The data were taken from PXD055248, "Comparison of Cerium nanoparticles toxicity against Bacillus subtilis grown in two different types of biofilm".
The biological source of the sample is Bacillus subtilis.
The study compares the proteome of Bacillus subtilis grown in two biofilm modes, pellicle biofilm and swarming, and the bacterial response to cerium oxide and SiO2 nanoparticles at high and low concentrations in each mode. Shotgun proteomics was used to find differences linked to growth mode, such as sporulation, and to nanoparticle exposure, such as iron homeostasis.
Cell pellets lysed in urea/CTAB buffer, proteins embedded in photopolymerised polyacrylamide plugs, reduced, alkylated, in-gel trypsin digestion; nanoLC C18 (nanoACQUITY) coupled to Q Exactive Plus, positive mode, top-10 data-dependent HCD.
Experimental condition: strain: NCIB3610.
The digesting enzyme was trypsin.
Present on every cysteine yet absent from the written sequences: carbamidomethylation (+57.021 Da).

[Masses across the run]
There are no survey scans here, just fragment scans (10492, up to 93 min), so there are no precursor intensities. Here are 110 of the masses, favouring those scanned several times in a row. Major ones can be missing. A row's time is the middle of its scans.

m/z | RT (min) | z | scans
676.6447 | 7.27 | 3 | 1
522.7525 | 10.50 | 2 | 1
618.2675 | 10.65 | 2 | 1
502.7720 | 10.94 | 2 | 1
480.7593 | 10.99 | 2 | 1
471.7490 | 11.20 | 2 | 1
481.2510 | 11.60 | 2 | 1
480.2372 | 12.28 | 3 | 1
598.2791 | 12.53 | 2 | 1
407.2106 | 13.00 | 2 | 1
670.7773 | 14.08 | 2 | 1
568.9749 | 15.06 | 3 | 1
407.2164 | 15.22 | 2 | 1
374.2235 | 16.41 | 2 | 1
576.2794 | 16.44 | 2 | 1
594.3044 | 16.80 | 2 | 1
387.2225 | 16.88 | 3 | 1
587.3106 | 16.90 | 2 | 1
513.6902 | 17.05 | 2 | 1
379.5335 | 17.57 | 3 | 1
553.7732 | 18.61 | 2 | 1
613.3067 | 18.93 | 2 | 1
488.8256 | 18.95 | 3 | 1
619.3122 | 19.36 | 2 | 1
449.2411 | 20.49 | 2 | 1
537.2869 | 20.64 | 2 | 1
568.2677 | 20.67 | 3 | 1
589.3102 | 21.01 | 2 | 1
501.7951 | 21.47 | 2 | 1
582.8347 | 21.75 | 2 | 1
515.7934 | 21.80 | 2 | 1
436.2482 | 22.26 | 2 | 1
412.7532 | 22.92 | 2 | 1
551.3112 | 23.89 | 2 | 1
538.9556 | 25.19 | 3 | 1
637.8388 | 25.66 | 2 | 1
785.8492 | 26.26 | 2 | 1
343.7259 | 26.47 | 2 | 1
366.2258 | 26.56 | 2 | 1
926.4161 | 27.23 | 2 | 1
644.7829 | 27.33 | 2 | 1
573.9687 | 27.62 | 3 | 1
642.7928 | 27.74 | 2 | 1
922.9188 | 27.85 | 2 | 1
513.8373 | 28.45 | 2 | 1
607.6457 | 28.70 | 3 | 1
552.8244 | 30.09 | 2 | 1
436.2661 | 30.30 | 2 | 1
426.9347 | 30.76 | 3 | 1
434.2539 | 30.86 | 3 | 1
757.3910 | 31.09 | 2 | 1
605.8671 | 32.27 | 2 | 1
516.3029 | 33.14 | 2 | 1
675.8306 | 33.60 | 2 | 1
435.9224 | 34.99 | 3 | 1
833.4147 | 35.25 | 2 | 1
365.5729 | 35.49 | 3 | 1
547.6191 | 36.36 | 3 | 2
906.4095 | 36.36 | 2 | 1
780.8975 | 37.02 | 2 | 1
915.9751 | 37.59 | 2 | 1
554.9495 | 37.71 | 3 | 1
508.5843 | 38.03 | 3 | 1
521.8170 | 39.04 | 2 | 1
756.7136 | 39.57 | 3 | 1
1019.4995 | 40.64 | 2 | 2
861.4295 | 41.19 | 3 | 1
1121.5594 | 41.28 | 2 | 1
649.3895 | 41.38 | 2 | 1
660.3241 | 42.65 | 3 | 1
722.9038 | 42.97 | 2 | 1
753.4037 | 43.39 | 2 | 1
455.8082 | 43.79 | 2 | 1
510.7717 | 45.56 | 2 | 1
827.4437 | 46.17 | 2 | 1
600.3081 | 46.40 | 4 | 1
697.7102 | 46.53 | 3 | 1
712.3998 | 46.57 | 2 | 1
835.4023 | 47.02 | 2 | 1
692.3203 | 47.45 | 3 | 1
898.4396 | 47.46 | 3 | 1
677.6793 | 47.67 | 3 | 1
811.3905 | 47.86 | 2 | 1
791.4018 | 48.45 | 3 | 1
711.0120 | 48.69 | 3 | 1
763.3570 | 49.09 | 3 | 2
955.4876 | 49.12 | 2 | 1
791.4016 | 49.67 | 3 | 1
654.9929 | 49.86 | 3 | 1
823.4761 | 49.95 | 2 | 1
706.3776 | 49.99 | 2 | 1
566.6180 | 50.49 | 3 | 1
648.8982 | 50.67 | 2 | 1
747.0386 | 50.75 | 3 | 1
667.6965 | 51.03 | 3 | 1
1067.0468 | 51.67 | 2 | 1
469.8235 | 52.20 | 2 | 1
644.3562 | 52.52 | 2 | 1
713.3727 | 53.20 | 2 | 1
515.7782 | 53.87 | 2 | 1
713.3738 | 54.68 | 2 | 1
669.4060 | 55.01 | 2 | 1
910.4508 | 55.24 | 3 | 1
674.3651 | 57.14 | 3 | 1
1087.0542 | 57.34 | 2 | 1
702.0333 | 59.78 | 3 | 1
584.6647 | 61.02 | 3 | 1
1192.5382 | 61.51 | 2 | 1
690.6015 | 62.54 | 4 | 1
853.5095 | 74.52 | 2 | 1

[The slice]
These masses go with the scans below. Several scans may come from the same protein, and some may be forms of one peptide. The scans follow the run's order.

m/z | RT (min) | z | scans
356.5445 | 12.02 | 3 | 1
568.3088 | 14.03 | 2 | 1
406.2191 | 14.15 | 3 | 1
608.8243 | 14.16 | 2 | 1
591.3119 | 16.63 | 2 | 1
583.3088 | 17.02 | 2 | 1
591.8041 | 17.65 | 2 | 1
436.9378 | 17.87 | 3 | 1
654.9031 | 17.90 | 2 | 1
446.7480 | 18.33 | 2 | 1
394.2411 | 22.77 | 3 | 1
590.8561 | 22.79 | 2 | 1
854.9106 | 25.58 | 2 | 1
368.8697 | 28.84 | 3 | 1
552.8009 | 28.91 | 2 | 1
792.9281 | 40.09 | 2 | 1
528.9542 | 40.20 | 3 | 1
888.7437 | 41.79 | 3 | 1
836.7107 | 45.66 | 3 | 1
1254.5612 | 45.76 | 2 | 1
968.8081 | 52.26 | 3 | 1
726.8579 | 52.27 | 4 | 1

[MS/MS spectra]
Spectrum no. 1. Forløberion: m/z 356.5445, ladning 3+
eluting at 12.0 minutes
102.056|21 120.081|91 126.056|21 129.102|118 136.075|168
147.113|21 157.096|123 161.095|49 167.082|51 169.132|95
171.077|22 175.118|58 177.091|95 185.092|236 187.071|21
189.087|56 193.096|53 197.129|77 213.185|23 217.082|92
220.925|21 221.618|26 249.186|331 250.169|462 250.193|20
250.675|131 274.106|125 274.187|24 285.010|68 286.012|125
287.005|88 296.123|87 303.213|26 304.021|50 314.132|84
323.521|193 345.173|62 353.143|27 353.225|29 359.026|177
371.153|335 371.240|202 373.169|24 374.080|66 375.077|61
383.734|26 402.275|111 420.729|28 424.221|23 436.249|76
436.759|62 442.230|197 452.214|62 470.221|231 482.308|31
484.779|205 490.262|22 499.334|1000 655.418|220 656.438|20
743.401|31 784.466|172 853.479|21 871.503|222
Matched peaks:
  102.056 immonium E
  129.102 y1-18
  147.113 y1
  157.096 GV internal
  167.082 PS-18 internal
  169.132 a2
  185.092 PS internal
  187.071 EG internal
  189.087 SE-28 internal
  197.129 b2
  217.082 SE internal
  250.169 y4^2
  296.123 PSE-18 internal
  303.213 y2
  314.132 PSE internal
  323.521 y9^3
  371.153 PSEG internal
  373.169 SEGV internal
  383.734 y7-18^2
  402.275 y3
  436.249 y8^2
  442.230 a5
  452.214 b5-18
  470.221 b5
  482.308 y4-17
  484.779 y9^2
  499.334 y4
  655.418 y6
  784.466 y7
  853.479 y8-18
  871.503 y8
What it could be:
- VPSEGVPVRK: 99%
Protein: SpoIVD-associated factor A (safA, O32062)

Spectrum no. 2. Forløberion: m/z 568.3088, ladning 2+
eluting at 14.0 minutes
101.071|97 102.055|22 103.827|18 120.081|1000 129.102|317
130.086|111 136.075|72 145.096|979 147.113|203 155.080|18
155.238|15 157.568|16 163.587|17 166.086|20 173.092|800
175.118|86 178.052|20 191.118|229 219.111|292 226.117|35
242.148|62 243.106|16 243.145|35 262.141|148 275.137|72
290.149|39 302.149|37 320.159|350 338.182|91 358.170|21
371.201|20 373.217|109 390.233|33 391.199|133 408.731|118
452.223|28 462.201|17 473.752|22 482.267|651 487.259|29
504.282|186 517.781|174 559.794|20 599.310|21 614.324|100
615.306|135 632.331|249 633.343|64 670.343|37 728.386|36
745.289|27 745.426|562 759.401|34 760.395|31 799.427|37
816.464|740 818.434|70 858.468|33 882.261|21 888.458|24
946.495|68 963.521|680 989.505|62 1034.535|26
Matched peaks:
  101.071 immonium Q
  120.081 immonium F
  129.102 y1-18
  130.086 y1-17
  145.096 a2
  147.113 y1
  155.080 b2-18
  173.092 b2
  191.118 AF-28 internal
  219.111 AF internal
  242.148 LQ internal
  243.145 NK internal
  262.141 y2
  290.149 AFA internal
  302.149 b3-18
  320.159 b3
  358.170 NKD internal
  371.201 QNK internal
  373.217 y6^2
  390.233 y3
  391.199 b4
  408.731 y7^2
  473.752 y8-17^2
  482.267 y8^2
  487.259 y4-17
  504.282 b5
  517.781 y9^2
  559.794 p-17^2
  614.324 b6-18
  615.306 b6-17
  632.331 b6
  728.386 b7-18
  745.426 y6
  799.427 y7-17
  816.464 y7
  946.495 y8-17
  963.521 y8
  989.505 b9
What it could be:
- TAFALQNKDK: 99%
Protein: D-aminopeptidase (dppA, P26902)

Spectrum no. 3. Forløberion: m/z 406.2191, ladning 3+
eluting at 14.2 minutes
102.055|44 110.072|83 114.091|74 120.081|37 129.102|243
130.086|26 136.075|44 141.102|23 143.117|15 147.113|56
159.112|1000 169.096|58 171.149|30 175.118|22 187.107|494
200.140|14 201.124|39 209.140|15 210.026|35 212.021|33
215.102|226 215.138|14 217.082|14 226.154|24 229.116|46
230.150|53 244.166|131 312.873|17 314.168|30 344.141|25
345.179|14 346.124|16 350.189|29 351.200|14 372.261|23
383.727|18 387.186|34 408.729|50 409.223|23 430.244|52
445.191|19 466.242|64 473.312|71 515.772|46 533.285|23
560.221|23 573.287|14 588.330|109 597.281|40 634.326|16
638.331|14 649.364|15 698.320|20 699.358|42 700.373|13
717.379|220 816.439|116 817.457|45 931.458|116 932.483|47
Matched peaks:
  102.055 immonium E
  129.102 y1-18
  130.086 y1-17
  147.113 y1
  159.112 a2
  169.096 b2-18
  187.107 b2
  201.124 VE-28 internal
  215.102 VD internal
  217.082 DT internal
  226.154 y2-18
  229.116 VE internal
  230.150 TK internal
  244.166 y2
  345.179 DTK internal
  346.124 EDT internal
  350.189 y6-18^2
  372.261 y3
  408.729 y7^2
  445.191 VEDT internal
  466.242 y8^2
  473.312 y4
  515.772 y9^2
  588.330 y5
  699.358 y6-18
  717.379 y6
  816.439 y7
  931.458 y8
What it could be:
- SVVDVEDTKPK: 99%
Protein: SpoIVD-associated factor A (safA, O32062)

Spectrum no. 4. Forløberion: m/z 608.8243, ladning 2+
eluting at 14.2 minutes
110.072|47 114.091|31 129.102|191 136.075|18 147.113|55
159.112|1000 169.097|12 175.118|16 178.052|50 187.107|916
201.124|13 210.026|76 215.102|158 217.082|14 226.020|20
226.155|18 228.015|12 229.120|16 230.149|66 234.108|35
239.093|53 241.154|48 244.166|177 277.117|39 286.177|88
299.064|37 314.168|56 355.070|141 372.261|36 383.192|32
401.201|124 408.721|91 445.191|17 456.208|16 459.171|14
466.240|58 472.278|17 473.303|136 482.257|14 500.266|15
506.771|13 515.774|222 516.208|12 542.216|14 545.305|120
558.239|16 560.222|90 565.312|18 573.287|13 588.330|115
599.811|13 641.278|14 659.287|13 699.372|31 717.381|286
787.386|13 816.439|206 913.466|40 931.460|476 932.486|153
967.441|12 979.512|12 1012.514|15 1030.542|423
Same neutral mass as scan 3, at another charge and at about the same time. The peaks in common include scan 3's y4, y5, y6, y7, y7^2, y8, y8^2 and y9^2.
Matched peaks:
  129.102 y1-18
  147.113 y1
  159.112 a2
  169.097 b2-18
  187.107 b2
  201.124 VE-28 internal
  215.102 VD internal
  217.082 DT internal
  226.155 y2-18
  229.120 VE internal
  230.149 TK internal
  244.166 y2
  286.177 b3
  314.168 VVD internal
  372.261 y3
  383.192 b4-18
  401.201 b4
  408.721 y7^2
  445.191 VEDT internal
  459.171 DVED internal
  466.240 y8^2
  472.278 a5
  473.303 y4
  482.257 b5-18
  500.266 b5
  506.771 y9-18^2
  515.774 y9^2
  565.312 y10^2
  588.330 y5
  599.811 p-18^2
  699.372 y6-18
  717.381 y6
  816.439 y7
  913.466 y8-18
  931.460 y8
  1012.514 y9-18
  1030.542 y9
What it could be:
- SVVDVEDTKPK: 99%
Protein: SpoIVD-associated factor A (safA, O32062)

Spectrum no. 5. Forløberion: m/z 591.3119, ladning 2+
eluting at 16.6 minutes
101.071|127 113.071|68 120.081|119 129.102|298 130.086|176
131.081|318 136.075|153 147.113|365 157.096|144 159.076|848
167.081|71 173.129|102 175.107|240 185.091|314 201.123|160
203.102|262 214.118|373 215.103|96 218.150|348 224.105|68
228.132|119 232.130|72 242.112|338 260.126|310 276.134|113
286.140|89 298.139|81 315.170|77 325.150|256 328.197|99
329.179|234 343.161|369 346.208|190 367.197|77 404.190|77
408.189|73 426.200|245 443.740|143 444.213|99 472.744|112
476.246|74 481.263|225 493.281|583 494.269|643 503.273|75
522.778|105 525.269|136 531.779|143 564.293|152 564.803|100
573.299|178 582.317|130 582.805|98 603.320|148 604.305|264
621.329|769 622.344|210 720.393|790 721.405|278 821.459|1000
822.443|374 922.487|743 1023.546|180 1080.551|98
Matched peaks:
  101.071 immonium Q
  120.081 immonium F
  129.102 y1-18
  130.086 y1-17
  131.081 a2
  147.113 y1
  159.076 b2
  175.107 TT-28 internal
  185.091 TT-18 internal
  201.123 y2-17
  203.102 TT internal
  218.150 y2
  228.132 VQ internal
  232.130 a3
  242.112 b3-18
  260.126 b3
  276.134 QF internal
  328.197 y3-18
  329.179 y3-17
  343.161 b4-18
  346.208 y3
  404.190 QFQ internal
  444.213 b5-18
  476.246 y4-17
  493.281 y4
  503.273 y9-18^2
  531.779 y10-18^2
  582.317 p-18^2
  582.805 p-17^2
  604.305 y5-17
  621.329 y5
  720.393 y6
  821.459 y7
  922.487 y8
  1023.546 y9
  1080.551 y10
What it could be:
- TGTTTVQFQAK: 99%
Protein: D-aminopeptidase (dppA, P26902)

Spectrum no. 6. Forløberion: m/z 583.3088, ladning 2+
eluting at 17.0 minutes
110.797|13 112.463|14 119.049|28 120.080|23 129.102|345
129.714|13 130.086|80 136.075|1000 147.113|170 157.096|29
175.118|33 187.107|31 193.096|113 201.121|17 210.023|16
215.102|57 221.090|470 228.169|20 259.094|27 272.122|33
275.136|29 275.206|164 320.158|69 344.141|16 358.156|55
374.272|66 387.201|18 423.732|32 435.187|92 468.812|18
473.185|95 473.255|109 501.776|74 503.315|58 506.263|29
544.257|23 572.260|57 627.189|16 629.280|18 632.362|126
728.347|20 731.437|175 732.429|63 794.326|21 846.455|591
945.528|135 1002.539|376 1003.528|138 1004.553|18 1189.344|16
Matched peaks:
  129.102 y1-18
  130.086 y1-17
  136.075 immonium Y
  147.113 y1
  157.096 GV internal
  187.107 VD-28 internal
  193.096 a2
  215.102 VD internal
  221.090 b2
  228.169 VK internal
  259.094 EE internal
  272.122 GVD internal
  275.206 y2
  320.158 b3
  374.272 y3
  423.732 y7^2
  435.187 b4
  473.185 DVEE internal
  501.776 y9^2
  503.315 y4
  632.362 y5
  731.437 y6
  846.455 y7
  945.528 y8
  1002.539 y9
What it could be:
- YGVDVEEVKK: 99%
Protein: SpoIVD-associated factor A (safA, O32062)

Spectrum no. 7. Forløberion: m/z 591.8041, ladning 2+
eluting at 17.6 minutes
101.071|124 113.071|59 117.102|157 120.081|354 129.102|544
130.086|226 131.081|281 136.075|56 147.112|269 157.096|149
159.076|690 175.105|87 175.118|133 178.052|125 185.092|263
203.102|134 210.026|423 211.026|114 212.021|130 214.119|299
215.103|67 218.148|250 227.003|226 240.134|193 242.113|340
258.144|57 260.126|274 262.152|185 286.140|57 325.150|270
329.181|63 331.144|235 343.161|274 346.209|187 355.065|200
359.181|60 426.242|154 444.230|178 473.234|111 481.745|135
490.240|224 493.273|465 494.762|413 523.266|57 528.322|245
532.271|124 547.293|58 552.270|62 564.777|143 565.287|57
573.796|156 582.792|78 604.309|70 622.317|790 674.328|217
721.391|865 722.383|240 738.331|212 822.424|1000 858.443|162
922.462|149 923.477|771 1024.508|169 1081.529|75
Relative to scan 5, this peptide measures about 0.98 Da heavier. Shared peaks include that scan's b2, b3, y1, y2, y3 and y4. Moved by the same mass: scan 5's y5 to 622.317, y6 to 721.391, y7 to 822.424, y8 to 923.477, y9 to 1024.508.
Matched peaks:
  101.071 immonium Q
  120.081 immonium F
  129.102 y1-18
  130.086 y1-17
  131.081 a2
  147.112 y1
  159.076 b2
  175.105 TT-28 internal
  185.092 TT-18 internal
  203.102 TT internal
  218.148 y2
  242.113 b3-18
  260.126 b3
  329.181 y3-17
  343.161 b4-18
  346.209 y3
  493.273 y4
  532.271 y10-18^2
  582.792 p-18^2
  622.317 y5
  721.391 y6
  822.424 y7
  923.477 y8
  1024.508 y9
  1081.529 y10
What it could be:
- TGTTTVQ(deam)FQAK: 99%
Protein: D-aminopeptidase (dppA, P26902)

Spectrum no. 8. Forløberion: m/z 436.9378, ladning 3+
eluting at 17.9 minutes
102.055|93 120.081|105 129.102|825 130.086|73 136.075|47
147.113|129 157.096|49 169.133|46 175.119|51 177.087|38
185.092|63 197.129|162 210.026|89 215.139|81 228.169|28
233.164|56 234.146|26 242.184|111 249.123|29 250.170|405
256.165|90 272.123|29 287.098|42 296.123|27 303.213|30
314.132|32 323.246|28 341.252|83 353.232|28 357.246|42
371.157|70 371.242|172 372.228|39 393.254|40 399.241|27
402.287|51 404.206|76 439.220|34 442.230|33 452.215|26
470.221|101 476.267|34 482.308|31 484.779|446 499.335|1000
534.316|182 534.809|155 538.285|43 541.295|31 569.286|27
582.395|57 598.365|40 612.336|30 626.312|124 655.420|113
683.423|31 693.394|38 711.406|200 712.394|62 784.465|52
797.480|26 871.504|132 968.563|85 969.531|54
Against scan 1, the neutral mass is about 241.18 Da heavier. Shared peaks include scan 1's y1, y2, y4, y4^2, y6, y7, y8 and y9^2. Shifted by that mass: scan 1's b5 to 711.406 (b7 here).
Matched peaks:
  102.055 immonium E
  129.102 y1-18
  130.086 y1-17
  147.113 y1
  157.096 GV internal
  169.133 VP-28 internal
  185.092 PS internal
  197.129 VP internal
  228.169 KV internal
  242.184 b2
  250.170 y4^2
  296.123 PSE-18 internal
  303.213 y2
  314.132 PSE internal
  323.246 b3-18
  341.252 b3
  353.232 PVR internal
  371.157 PSEG internal
  399.241 y11^3
  402.287 y3
  470.221 PSEGV internal
  476.267 y9-17^2
  482.308 y4-17
  484.779 y9^2
  499.335 y4
  534.316 y10^2
  598.365 y11^2
  655.420 y6
  693.394 b7-18
  711.406 b7
  784.465 y7
  871.504 y8
  968.563 y9
What it could be:
- IKVPSEGVPVRK: 99%
Protein: SpoIVD-associated factor A (safA, O32062)

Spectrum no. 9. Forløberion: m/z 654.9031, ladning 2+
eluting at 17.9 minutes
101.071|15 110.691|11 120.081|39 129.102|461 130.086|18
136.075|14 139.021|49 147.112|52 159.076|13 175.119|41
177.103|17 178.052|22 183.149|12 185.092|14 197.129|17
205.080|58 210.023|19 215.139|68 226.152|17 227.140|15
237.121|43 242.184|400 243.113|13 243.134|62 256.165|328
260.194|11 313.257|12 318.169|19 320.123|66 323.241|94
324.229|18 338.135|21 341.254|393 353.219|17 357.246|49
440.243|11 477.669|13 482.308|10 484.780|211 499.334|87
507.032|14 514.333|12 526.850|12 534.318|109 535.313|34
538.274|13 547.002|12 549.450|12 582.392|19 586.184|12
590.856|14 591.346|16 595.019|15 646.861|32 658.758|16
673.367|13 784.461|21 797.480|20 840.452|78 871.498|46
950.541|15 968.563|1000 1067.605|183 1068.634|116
Same neutral mass as scan 8, in a different charge state and at about the same time. The peaks in common include that scan's b3, y1, y4, y7, y8, y9, y9^2 and y10^2.
Matched peaks:
  129.102 y1-18
  130.086 y1-17
  147.112 y1
  185.092 PS internal
  197.129 VP internal
  242.184 b2
  313.257 a3
  323.241 b3-18
  324.229 b3-17
  341.254 b3
  353.219 GVPV internal
  482.308 y4-17
  484.780 y9^2
  499.334 y4
  534.318 y10^2
  784.461 y7
  871.498 y8
  950.541 y9-18
  968.563 y9
  1067.605 y10
What it could be:
- IKVPSEGVPVRK: 99%
Protein: SpoIVD-associated factor A (safA, O32062)

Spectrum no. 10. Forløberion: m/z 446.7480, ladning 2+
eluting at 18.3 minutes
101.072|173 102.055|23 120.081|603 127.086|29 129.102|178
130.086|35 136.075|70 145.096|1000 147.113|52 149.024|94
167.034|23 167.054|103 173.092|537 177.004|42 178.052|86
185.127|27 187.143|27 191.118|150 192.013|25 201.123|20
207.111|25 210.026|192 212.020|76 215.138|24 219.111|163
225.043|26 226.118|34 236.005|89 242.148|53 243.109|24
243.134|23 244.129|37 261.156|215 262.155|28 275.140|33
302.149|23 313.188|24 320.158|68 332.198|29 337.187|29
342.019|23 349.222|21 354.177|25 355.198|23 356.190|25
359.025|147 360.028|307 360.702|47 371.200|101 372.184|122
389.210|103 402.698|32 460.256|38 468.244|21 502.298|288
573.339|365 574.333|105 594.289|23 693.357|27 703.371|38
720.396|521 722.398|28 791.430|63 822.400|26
Against scan 2, this peptide measures about 243.12 Da lighter. The peaks in common include scan 2's b2, b3 and y1. Shifted by that mass, divided by the ion's charge: scan 2's y6 to 502.298 (y4 here), y7 to 573.339 (y5 here), y8 to 720.396 (y6 here), y8^2 to 360.702 (y6^2 here).
Matched peaks:
  101.072 immonium Q
  120.081 immonium F
  129.102 y1-18
  130.086 y1-17
  145.096 a2
  147.113 y1
  173.092 b2
  185.127 AL internal
  191.118 AF-28 internal
  219.111 AF internal
  242.148 LQ internal
  243.109 QN internal
  243.134 y4-17^2
  244.129 y2-17
  261.156 y2
  302.149 b3-18
  320.158 b3
  332.198 FAL internal
  356.190 LQN internal
  360.702 y6^2
  371.200 y3-18
  372.184 y3-17
  389.210 y3
  460.256 FALQ internal
  502.298 y4
  573.339 y5
  703.371 y6-17
  720.396 y6
  791.430 y7
What it could be:
- TAFALQNK: 99%
Protein: D-aminopeptidase (dppA, P26902)

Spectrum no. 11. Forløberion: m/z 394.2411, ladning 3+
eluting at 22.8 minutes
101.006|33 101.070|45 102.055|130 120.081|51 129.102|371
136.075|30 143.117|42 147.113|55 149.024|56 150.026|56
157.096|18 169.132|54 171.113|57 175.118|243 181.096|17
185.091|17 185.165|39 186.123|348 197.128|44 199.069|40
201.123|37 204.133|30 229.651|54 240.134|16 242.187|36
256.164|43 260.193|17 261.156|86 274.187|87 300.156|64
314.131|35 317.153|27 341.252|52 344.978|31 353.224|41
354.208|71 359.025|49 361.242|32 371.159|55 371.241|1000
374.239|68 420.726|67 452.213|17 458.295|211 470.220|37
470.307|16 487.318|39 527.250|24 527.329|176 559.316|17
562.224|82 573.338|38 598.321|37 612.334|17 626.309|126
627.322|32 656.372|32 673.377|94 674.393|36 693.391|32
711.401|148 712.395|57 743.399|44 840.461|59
Against scan 8, the neutral mass is about 128.09 Da lighter. Recurring here: that scan's b2, b3 and b7. Moved by the same mass, divided by the ion's charge: that scan's y2 to 175.118 (y1 here), y4 to 371.241 (y3 here), y4^2 to 186.123 (y3^2 here), y6 to 527.329 (y5 here), y7 to 656.372 (y6 here).
Matched peaks:
  102.055 immonium E
  129.102 GV-28 internal
  157.096 GV internal
  169.132 VP-28 internal
  175.118 y1
  185.091 PS internal
  186.123 y3^2
  197.128 VP internal
  242.187 b2
  274.187 y2
  314.131 PSE internal
  341.252 b3
  354.208 y3-17
  371.241 y3
  420.726 y8^2
  470.220 PSEGV internal
  470.307 y4
  527.329 y5
  656.372 y6
  693.391 b7-18
  711.401 b7
  743.399 y7
  840.461 y8
What it could be:
- IKVPSEGVPVR: 99%
Protein: SpoIVD-associated factor A (safA, O32062)

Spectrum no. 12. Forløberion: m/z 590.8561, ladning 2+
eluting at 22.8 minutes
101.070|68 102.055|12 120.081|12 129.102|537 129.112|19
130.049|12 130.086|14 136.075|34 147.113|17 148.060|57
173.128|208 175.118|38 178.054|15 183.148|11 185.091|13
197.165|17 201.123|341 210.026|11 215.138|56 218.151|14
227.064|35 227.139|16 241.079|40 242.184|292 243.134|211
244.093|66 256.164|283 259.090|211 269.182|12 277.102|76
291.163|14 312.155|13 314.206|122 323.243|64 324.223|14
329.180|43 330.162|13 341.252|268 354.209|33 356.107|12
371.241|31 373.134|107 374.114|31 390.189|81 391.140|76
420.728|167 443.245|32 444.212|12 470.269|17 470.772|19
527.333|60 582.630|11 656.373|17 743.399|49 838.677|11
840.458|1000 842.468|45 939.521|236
The same neutral mass as scan 11, at another charge and at about the same time. The peaks in common include that scan's b3, y1, y3, y5, y6, y7, y8 and y8^2.
Matched peaks:
  102.055 immonium E
  129.112 immonium R
  175.118 y1
  185.091 PS internal
  242.184 b2
  323.243 b3-18
  324.223 b3-17
  341.252 b3
  354.209 y3-17
  371.241 y3
  420.728 y8^2
  470.269 y9^2
  470.772 y9^2 M+1
  527.333 y5
  656.373 y6
  743.399 y7
  840.458 y8
  939.521 y9
What it could be:
- IKVPSEGVPVR: 99%
Protein: SpoIVD-associated factor A (safA, O32062)

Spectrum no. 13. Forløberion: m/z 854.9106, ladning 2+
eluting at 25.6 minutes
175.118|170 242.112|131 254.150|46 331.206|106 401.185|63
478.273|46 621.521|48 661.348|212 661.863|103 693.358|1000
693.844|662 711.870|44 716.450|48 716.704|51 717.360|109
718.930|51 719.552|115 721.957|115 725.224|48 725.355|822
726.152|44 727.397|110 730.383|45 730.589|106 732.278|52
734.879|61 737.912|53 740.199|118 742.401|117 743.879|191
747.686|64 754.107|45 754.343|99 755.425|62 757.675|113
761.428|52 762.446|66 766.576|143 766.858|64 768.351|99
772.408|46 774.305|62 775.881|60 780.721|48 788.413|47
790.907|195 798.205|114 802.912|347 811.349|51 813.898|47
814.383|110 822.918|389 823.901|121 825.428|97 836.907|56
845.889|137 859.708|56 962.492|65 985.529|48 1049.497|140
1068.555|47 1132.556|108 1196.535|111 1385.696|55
Matched peaks:
  175.118 y1
  242.112 b3-18
  254.150 PGV internal
  331.206 y3
  401.185 PGVM(ox) internal
  478.273 y4
  725.355 y13^2
  743.879 y14-64^2
  761.428 y7-64
  766.858 y14-18^2
  775.881 y14^2
  825.428 y7
  845.889 p-18^2
  962.492 y8
  1132.556 y10-64
  1196.535 y10
  1385.696 y13-64
What it could be:
- ASTPGVM(ox)SHSM(ox)IFGVR: 99%
Protein: D-aminopeptidase (dppA, P26902)

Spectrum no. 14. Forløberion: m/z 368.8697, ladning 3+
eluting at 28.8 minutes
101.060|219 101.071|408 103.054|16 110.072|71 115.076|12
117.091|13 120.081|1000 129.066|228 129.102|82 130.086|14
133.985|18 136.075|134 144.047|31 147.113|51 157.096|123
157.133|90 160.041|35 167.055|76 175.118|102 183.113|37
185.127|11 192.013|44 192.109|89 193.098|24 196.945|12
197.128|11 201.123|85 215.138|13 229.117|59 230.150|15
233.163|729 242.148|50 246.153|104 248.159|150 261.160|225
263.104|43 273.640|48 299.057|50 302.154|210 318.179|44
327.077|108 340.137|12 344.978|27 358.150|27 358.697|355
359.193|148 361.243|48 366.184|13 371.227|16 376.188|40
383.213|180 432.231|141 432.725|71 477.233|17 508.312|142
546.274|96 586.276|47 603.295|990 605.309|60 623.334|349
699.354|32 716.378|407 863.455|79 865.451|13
Matched peaks:
  101.071 a2
  110.072 immonium H
  120.081 immonium F
  129.066 b2
  136.075 immonium Y
  157.133 AL-28 internal
  175.118 y1
  185.127 AL internal
  192.109 y3^2
  233.163 LF-28 internal
  242.148 b3
  246.153 y2
  261.160 LF internal
  273.640 y4^2
  302.154 y5^2
  318.179 FLG internal
  358.150 GYH internal
  358.697 y6^2
  366.184 y3-17
  383.213 y3
  432.231 y7^2
  546.274 y4
  586.276 y5-17
  603.295 y5
  699.354 y6-17
  716.378 y6
  863.455 y7
What it could be:
- GALFLGYHAR: 99%
Protein: D-aminopeptidase (dppA, P26902)

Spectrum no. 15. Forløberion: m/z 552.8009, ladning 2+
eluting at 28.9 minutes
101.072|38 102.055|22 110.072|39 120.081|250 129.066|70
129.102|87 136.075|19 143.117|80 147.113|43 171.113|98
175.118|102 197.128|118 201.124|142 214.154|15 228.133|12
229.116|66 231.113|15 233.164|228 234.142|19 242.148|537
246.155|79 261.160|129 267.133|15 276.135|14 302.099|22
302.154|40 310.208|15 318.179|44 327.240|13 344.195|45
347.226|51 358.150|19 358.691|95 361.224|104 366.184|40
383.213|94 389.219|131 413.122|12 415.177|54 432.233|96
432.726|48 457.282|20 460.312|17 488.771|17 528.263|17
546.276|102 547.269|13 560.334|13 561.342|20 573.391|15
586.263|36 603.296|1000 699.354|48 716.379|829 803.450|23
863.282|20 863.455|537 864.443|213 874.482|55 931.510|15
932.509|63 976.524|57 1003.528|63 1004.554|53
Same neutral mass as scan 14, in a different charge state and at about the same time. Shared peaks include scan 14's y3, y4, y5, y5^2, y6, y6^2, y7 and y7^2.
Matched peaks:
  101.072 a2
  110.072 immonium H
  120.081 immonium F
  129.066 b2
  136.075 immonium Y
  143.117 LG-28 internal
  171.113 LG internal
  175.118 y1
  214.154 a3
  233.164 LF-28 internal
  242.148 b3
  246.155 y2
  261.160 LF internal
  302.154 y5^2
  318.179 FLG internal
  358.150 GYH internal
  358.691 y6^2
  361.224 a4
  366.184 y3-17
  383.213 y3
  389.219 b4
  432.233 y7^2
  488.771 y8^2
  528.263 y4-18
  546.276 y4
  586.263 y5-17
  603.296 y5
  699.354 y6-17
  716.379 y6
  863.455 y7
  976.524 y8
What it could be:
- GALFLGYHAR: 99%
Protein: D-aminopeptidase (dppA, P26902)

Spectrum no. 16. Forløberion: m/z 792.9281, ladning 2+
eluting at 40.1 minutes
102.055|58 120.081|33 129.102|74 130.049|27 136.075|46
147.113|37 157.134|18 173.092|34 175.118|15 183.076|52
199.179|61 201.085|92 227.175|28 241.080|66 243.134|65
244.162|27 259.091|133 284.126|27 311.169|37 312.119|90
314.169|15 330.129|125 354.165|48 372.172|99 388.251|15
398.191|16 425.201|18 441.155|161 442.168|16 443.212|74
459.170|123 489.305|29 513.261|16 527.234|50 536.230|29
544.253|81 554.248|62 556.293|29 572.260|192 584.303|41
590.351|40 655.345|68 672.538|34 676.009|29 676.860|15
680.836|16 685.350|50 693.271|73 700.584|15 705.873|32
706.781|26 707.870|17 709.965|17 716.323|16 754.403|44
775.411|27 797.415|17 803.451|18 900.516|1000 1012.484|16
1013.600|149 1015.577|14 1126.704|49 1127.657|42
Matched peaks:
  102.055 a1
  129.102 y1-18
  147.113 y1
  173.092 a2
  183.076 b2-18
  199.179 LI-28 internal
  201.085 b2
  227.175 LI internal
  241.080 EE-18 internal
  243.134 EL internal
  259.091 EE internal
  311.169 PNV internal
  312.119 b3-18
  330.129 b3
  388.251 y4
  441.155 b4-18
  443.212 AEEL internal
  459.170 b4
  489.305 y5
  554.248 b5-18
  572.260 b5
  584.303 PNVTTA internal
  590.351 y6
  685.350 b6
  803.451 y8
  900.516 y9
  1013.600 y10
  1126.704 y11
What it could be:
- EAEELIPNVTTAAVK: 99%
Protein: D-aminopeptidase (dppA, P26902)

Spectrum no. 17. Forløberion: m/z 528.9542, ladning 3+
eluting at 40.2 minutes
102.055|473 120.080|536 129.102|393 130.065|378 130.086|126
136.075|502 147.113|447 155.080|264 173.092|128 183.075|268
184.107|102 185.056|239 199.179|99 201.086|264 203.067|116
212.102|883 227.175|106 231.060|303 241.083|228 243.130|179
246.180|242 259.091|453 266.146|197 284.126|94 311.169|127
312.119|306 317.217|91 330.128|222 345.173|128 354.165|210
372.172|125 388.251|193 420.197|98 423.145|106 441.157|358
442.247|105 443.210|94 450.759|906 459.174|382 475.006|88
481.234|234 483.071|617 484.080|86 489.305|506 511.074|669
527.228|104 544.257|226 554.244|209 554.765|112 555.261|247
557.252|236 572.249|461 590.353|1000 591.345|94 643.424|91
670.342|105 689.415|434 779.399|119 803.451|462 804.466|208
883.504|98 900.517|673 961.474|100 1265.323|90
Same neutral mass as scan 16, at another charge and at about the same time. Recurring here: that scan's b4, b5, y1, y4, y5, y6, y8 and y9.
Matched peaks:
  102.055 a1
  129.102 y1-18
  130.086 y1-17
  147.113 y1
  173.092 a2
  183.075 b2-18
  184.107 PN-28 internal
  199.179 LI-28 internal
  201.086 b2
  212.102 PN internal
  227.175 LI internal
  241.083 EE-18 internal
  243.130 EL internal
  246.180 y2
  259.091 EE internal
  311.169 PNV internal
  312.119 b3-18
  317.217 y3
  330.128 b3
  345.173 TTAA internal
  354.165 EEL-18 internal
  372.172 EEL internal
  388.251 y4
  441.157 b4-18
  442.247 y9-17^2
  443.210 AEEL internal
  450.759 y9^2
  459.174 b4
  489.305 y5
  544.257 a5
  554.244 b5-18
  572.249 b5
  590.353 y6
  689.415 y7
  803.451 y8
  883.504 y9-17
  900.517 y9
What it could be:
- EAEELIPNVTTAAVK: 99%
Protein: D-aminopeptidase (dppA, P26902)

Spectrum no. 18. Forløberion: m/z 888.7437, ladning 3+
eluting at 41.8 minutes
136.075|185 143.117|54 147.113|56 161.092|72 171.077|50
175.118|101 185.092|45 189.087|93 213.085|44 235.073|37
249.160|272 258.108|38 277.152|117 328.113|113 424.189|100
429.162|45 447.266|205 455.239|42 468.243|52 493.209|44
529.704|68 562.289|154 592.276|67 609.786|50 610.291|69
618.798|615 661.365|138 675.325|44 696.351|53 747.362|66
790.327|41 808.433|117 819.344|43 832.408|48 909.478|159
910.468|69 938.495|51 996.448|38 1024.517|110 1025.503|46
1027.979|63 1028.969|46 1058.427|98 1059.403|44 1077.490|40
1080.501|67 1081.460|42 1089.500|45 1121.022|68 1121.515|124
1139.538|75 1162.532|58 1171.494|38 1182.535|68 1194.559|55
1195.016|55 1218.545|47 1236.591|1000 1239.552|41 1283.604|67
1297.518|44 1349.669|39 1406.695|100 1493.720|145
Matched peaks:
  136.075 immonium Y
  175.118 y1
  185.092 PD-28 internal
  213.085 PD internal
  235.073 M(ox)S internal
  249.160 a2
  277.152 b2
  328.113 PDD internal
  424.189 b3
  429.162 PDDT internal
  447.266 y4
  455.239 y8^2
  493.209 b4-18
  562.289 y5
  592.276 b5-18
  609.786 y11-18^2
  610.291 b5
  618.798 y11^2
  661.365 y6
  675.325 y12^2
  747.362 y14^2
  808.433 y7
  832.408 y16^2
  909.478 y8
  1024.517 y9
  1027.979 y19^2
  1058.427 b9
  1077.490 y20^2
  1121.022 y21^2
  1121.515 y10-18
  1139.538 y10
  1162.532 y22-64^2
  1171.494 b10
  1194.559 y22^2
  1236.591 y11
  1297.518 b12-18
  1349.669 y12
  1406.695 y13
  1493.720 y14
What it could be:
- LYM(ox)SVDM(ox)EGISGLPDDTFVDSGKR: 99%
Protein: D-aminopeptidase (dppA, P26902)

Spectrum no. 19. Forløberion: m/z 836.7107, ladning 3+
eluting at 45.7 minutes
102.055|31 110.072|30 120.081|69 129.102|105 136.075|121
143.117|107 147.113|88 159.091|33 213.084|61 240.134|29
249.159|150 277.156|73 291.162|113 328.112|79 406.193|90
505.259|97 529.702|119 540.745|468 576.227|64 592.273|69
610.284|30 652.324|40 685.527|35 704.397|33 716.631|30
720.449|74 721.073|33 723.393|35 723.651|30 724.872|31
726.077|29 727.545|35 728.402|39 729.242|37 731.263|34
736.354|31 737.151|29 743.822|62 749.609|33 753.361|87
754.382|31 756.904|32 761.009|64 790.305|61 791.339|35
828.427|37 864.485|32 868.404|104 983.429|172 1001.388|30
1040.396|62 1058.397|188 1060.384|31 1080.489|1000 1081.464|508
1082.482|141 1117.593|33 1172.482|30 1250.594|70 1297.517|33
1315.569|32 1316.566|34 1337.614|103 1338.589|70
Against scan 18, the neutral mass is about 156.10 Da lighter. Shared peaks include that scan's b2 and b5. Shifted by that mass: scan 18's y4 to 291.162 (y3 here), y5 to 406.193 (y4 here), y6 to 505.259 (y5 here), y7 to 652.324 (y6 here), y9 to 868.404 (y8 here).
Matched peaks:
  102.055 immonium E
  120.081 immonium F
  129.102 y1-18
  136.075 immonium Y
  147.113 y1
  213.084 PD internal
  249.159 a2
  277.156 b2
  291.162 y3
  328.112 PDD internal
  406.193 y4
  505.259 y5
  540.745 y10^2
  576.227 PDDTF internal
  592.273 b5-18
  610.284 b5
  652.324 y6
  736.354 y7-17
  754.382 y15^2
  868.404 y8
  983.429 y9
  1001.388 b8
  1040.396 b9-18
  1058.397 b9
  1080.489 y10
  1250.594 y12
  1315.569 b12
  1316.566 b12 M+1
  1337.614 y13
What it could be:
- LYM(ox)SVDM(ox)EGISGLPDDTFVDSGK: 99%
Protein: D-aminopeptidase (dppA, P26902)

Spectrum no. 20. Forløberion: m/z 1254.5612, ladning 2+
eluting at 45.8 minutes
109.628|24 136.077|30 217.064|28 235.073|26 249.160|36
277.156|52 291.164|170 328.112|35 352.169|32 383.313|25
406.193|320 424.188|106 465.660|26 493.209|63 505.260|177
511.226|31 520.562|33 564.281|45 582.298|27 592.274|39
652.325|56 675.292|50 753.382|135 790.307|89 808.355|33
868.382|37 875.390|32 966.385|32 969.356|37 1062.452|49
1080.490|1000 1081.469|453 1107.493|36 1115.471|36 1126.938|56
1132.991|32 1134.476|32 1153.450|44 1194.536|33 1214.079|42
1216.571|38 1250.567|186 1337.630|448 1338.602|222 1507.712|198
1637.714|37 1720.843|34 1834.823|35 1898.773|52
The same neutral mass as scan 19, in a different charge state and at about the same time. Recurring here: that scan's b2, y3, y4, y5, y6, y10, y12 and y13.
Matched peaks:
  136.077 immonium Y
  217.064 M(ox)S-18 internal
  235.073 M(ox)S internal
  249.160 a2
  277.156 b2
  291.164 y3
  328.112 PDD internal
  406.193 y4
  424.188 b3
  493.209 b4-18
  505.260 y5
  511.226 b4
  592.274 b5-18
  652.325 y6
  675.292 PDDTFV internal
  753.382 y7
  808.355 b7-64
  1080.490 y10
  1107.493 y21-18^2
  1194.536 b11-64
  1250.567 y12
  1337.630 y13
  1507.712 y15
  1834.823 y18-64
What it could be:
- LYM(ox)SVDM(ox)EGISGLPDDTFVDSGK: 99%
Protein: D-aminopeptidase (dppA, P26902)

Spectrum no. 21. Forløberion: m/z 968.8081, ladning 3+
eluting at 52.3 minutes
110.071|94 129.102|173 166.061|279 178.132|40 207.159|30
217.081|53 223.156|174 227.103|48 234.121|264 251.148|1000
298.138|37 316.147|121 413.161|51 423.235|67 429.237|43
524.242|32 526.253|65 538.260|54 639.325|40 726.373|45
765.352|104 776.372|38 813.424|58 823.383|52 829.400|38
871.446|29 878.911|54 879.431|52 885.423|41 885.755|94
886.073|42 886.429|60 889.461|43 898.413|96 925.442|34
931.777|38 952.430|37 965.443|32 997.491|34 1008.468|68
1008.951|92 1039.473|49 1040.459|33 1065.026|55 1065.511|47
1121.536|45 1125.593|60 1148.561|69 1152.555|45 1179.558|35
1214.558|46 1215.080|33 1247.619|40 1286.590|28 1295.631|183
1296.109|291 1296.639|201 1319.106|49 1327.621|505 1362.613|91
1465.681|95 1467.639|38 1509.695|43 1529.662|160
Matched peaks:
  110.071 immonium H
  217.081 DT internal
  223.156 a2
  227.103 PE internal
  251.148 b2
  298.138 PEA internal
  423.235 y3
  526.253 y9^2
  538.260 y4
  765.352 y13^2
  823.383 y7
  829.400 y14^2
  871.446 b8-18
  878.911 y15^2
  885.423 y24^3
  885.755 y24^3 M+1
  889.461 b8
  952.430 y8
  1008.468 y18^2
  1065.026 y19^2
  1121.536 y20^2
  1148.561 b11
  1214.558 y22^2
  1247.619 b12
  1295.631 y24-64^2
  1319.106 y24-17^2
  1327.621 y24^2
  1465.681 y13-64
  1529.662 y13
What it could be:
- LHPEADLISGDVKPFSM(ox)VEGLDDTFR: 90%
Protein: D-aminopeptidase (dppA, P26902)

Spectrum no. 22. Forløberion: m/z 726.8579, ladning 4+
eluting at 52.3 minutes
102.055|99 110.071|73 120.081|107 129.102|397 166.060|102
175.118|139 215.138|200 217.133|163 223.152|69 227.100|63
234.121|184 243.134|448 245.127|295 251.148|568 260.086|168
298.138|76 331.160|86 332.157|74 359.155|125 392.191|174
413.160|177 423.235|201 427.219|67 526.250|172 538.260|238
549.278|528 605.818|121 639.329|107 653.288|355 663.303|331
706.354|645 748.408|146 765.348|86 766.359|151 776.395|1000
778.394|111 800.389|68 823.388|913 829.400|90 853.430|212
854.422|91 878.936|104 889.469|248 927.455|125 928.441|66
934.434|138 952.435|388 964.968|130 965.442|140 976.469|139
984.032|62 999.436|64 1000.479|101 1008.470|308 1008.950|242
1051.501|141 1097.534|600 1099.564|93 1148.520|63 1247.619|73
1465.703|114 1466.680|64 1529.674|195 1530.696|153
Same neutral mass as scan 21, in a different charge state and at about the same time. Shared peaks include that scan's y4, y7, y8, y9^2, y13, y13^2, y14^2 and y18^2.
Matched peaks:
  102.055 immonium E
  110.071 immonium H
  120.081 immonium F
  175.118 y1
  217.133 PF-28 internal
  223.152 a2
  227.100 PE internal
  245.127 PF internal
  251.148 b2
  260.086 SGD internal
  298.138 PEA internal
  332.157 b6^2
  359.155 SGDV internal
  423.235 y3
  526.250 y9^2
  538.260 y4
  639.329 PEADLI internal
  653.288 y5
  663.303 b6
  765.348 y13^2
  766.359 y6
  776.395 b7
  823.388 y7
  829.400 y14^2
  878.936 y15^2
  889.469 b8
  927.455 b17^2
  934.434 y8-18
  952.435 y8
  964.968 y17^2
  976.469 y18-64^2
  1008.470 y18^2
  1051.501 y9
  1247.619 b12
  1529.674 y13
What it could be:
- LHPEADLISGDVKPFSM(ox)VEGLDDTFR: 99%
Protein: D-aminopeptidase (dppA, P26902)

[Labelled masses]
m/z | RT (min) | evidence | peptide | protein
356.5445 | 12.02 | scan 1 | VPSEGVPVRK | safA
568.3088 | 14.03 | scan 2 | TAFALQNKDK | dppA
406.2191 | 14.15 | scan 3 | SVVDVEDTKPK | safA
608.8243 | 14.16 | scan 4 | SVVDVEDTKPK | safA
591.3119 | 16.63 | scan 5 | TGTTTVQFQAK | dppA
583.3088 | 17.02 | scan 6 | YGVDVEEVKK | safA
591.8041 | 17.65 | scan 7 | TGTTTVQ(deam)FQAK | dppA
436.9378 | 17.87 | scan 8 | IKVPSEGVPVRK | safA
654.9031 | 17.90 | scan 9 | IKVPSEGVPVRK | safA
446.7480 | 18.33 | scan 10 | TAFALQNK | dppA
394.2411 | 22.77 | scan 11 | IKVPSEGVPVR | safA
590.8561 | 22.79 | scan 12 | IKVPSEGVPVR | safA
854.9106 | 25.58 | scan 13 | ASTPGVM(ox)SHSM(ox)IFGVR | dppA
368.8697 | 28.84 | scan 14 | GALFLGYHAR | dppA
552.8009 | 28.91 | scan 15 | GALFLGYHAR | dppA
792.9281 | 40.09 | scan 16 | EAEELIPNVTTAAVK | dppA
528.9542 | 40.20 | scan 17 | EAEELIPNVTTAAVK | dppA
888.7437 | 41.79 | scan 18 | LYM(ox)SVDM(ox)EGISGLPDDTFVDSGKR | dppA
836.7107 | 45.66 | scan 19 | LYM(ox)SVDM(ox)EGISGLPDDTFVDSGK | dppA
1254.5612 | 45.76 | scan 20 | LYM(ox)SVDM(ox)EGISGLPDDTFVDSGK | dppA
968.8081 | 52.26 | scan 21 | LHPEADLISGDVKPFSM(ox)VEGLDDTFR | dppA
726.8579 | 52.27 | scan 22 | LHPEADLISGDVKPFSM(ox)VEGLDDTFR | dppA

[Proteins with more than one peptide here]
- Scans 1, 3, 4, 6, 8, 9, 11 and 12: 5 peptides of SpoIVD-associated factor A (safA, O32062). These scans cover residues 19-28, 45-56 and 82-92 of its 387 residues.
- Scans 2, 5, 7, 10, 13, 14, 15, 16, 17, 18, 19, 20, 21 and 22: 9 peptides of D-aminopeptidase (dppA, P26902). These scans cover residues 3-26, 71-122, 160-174, 198-207 and 242-252 of its 274 residues.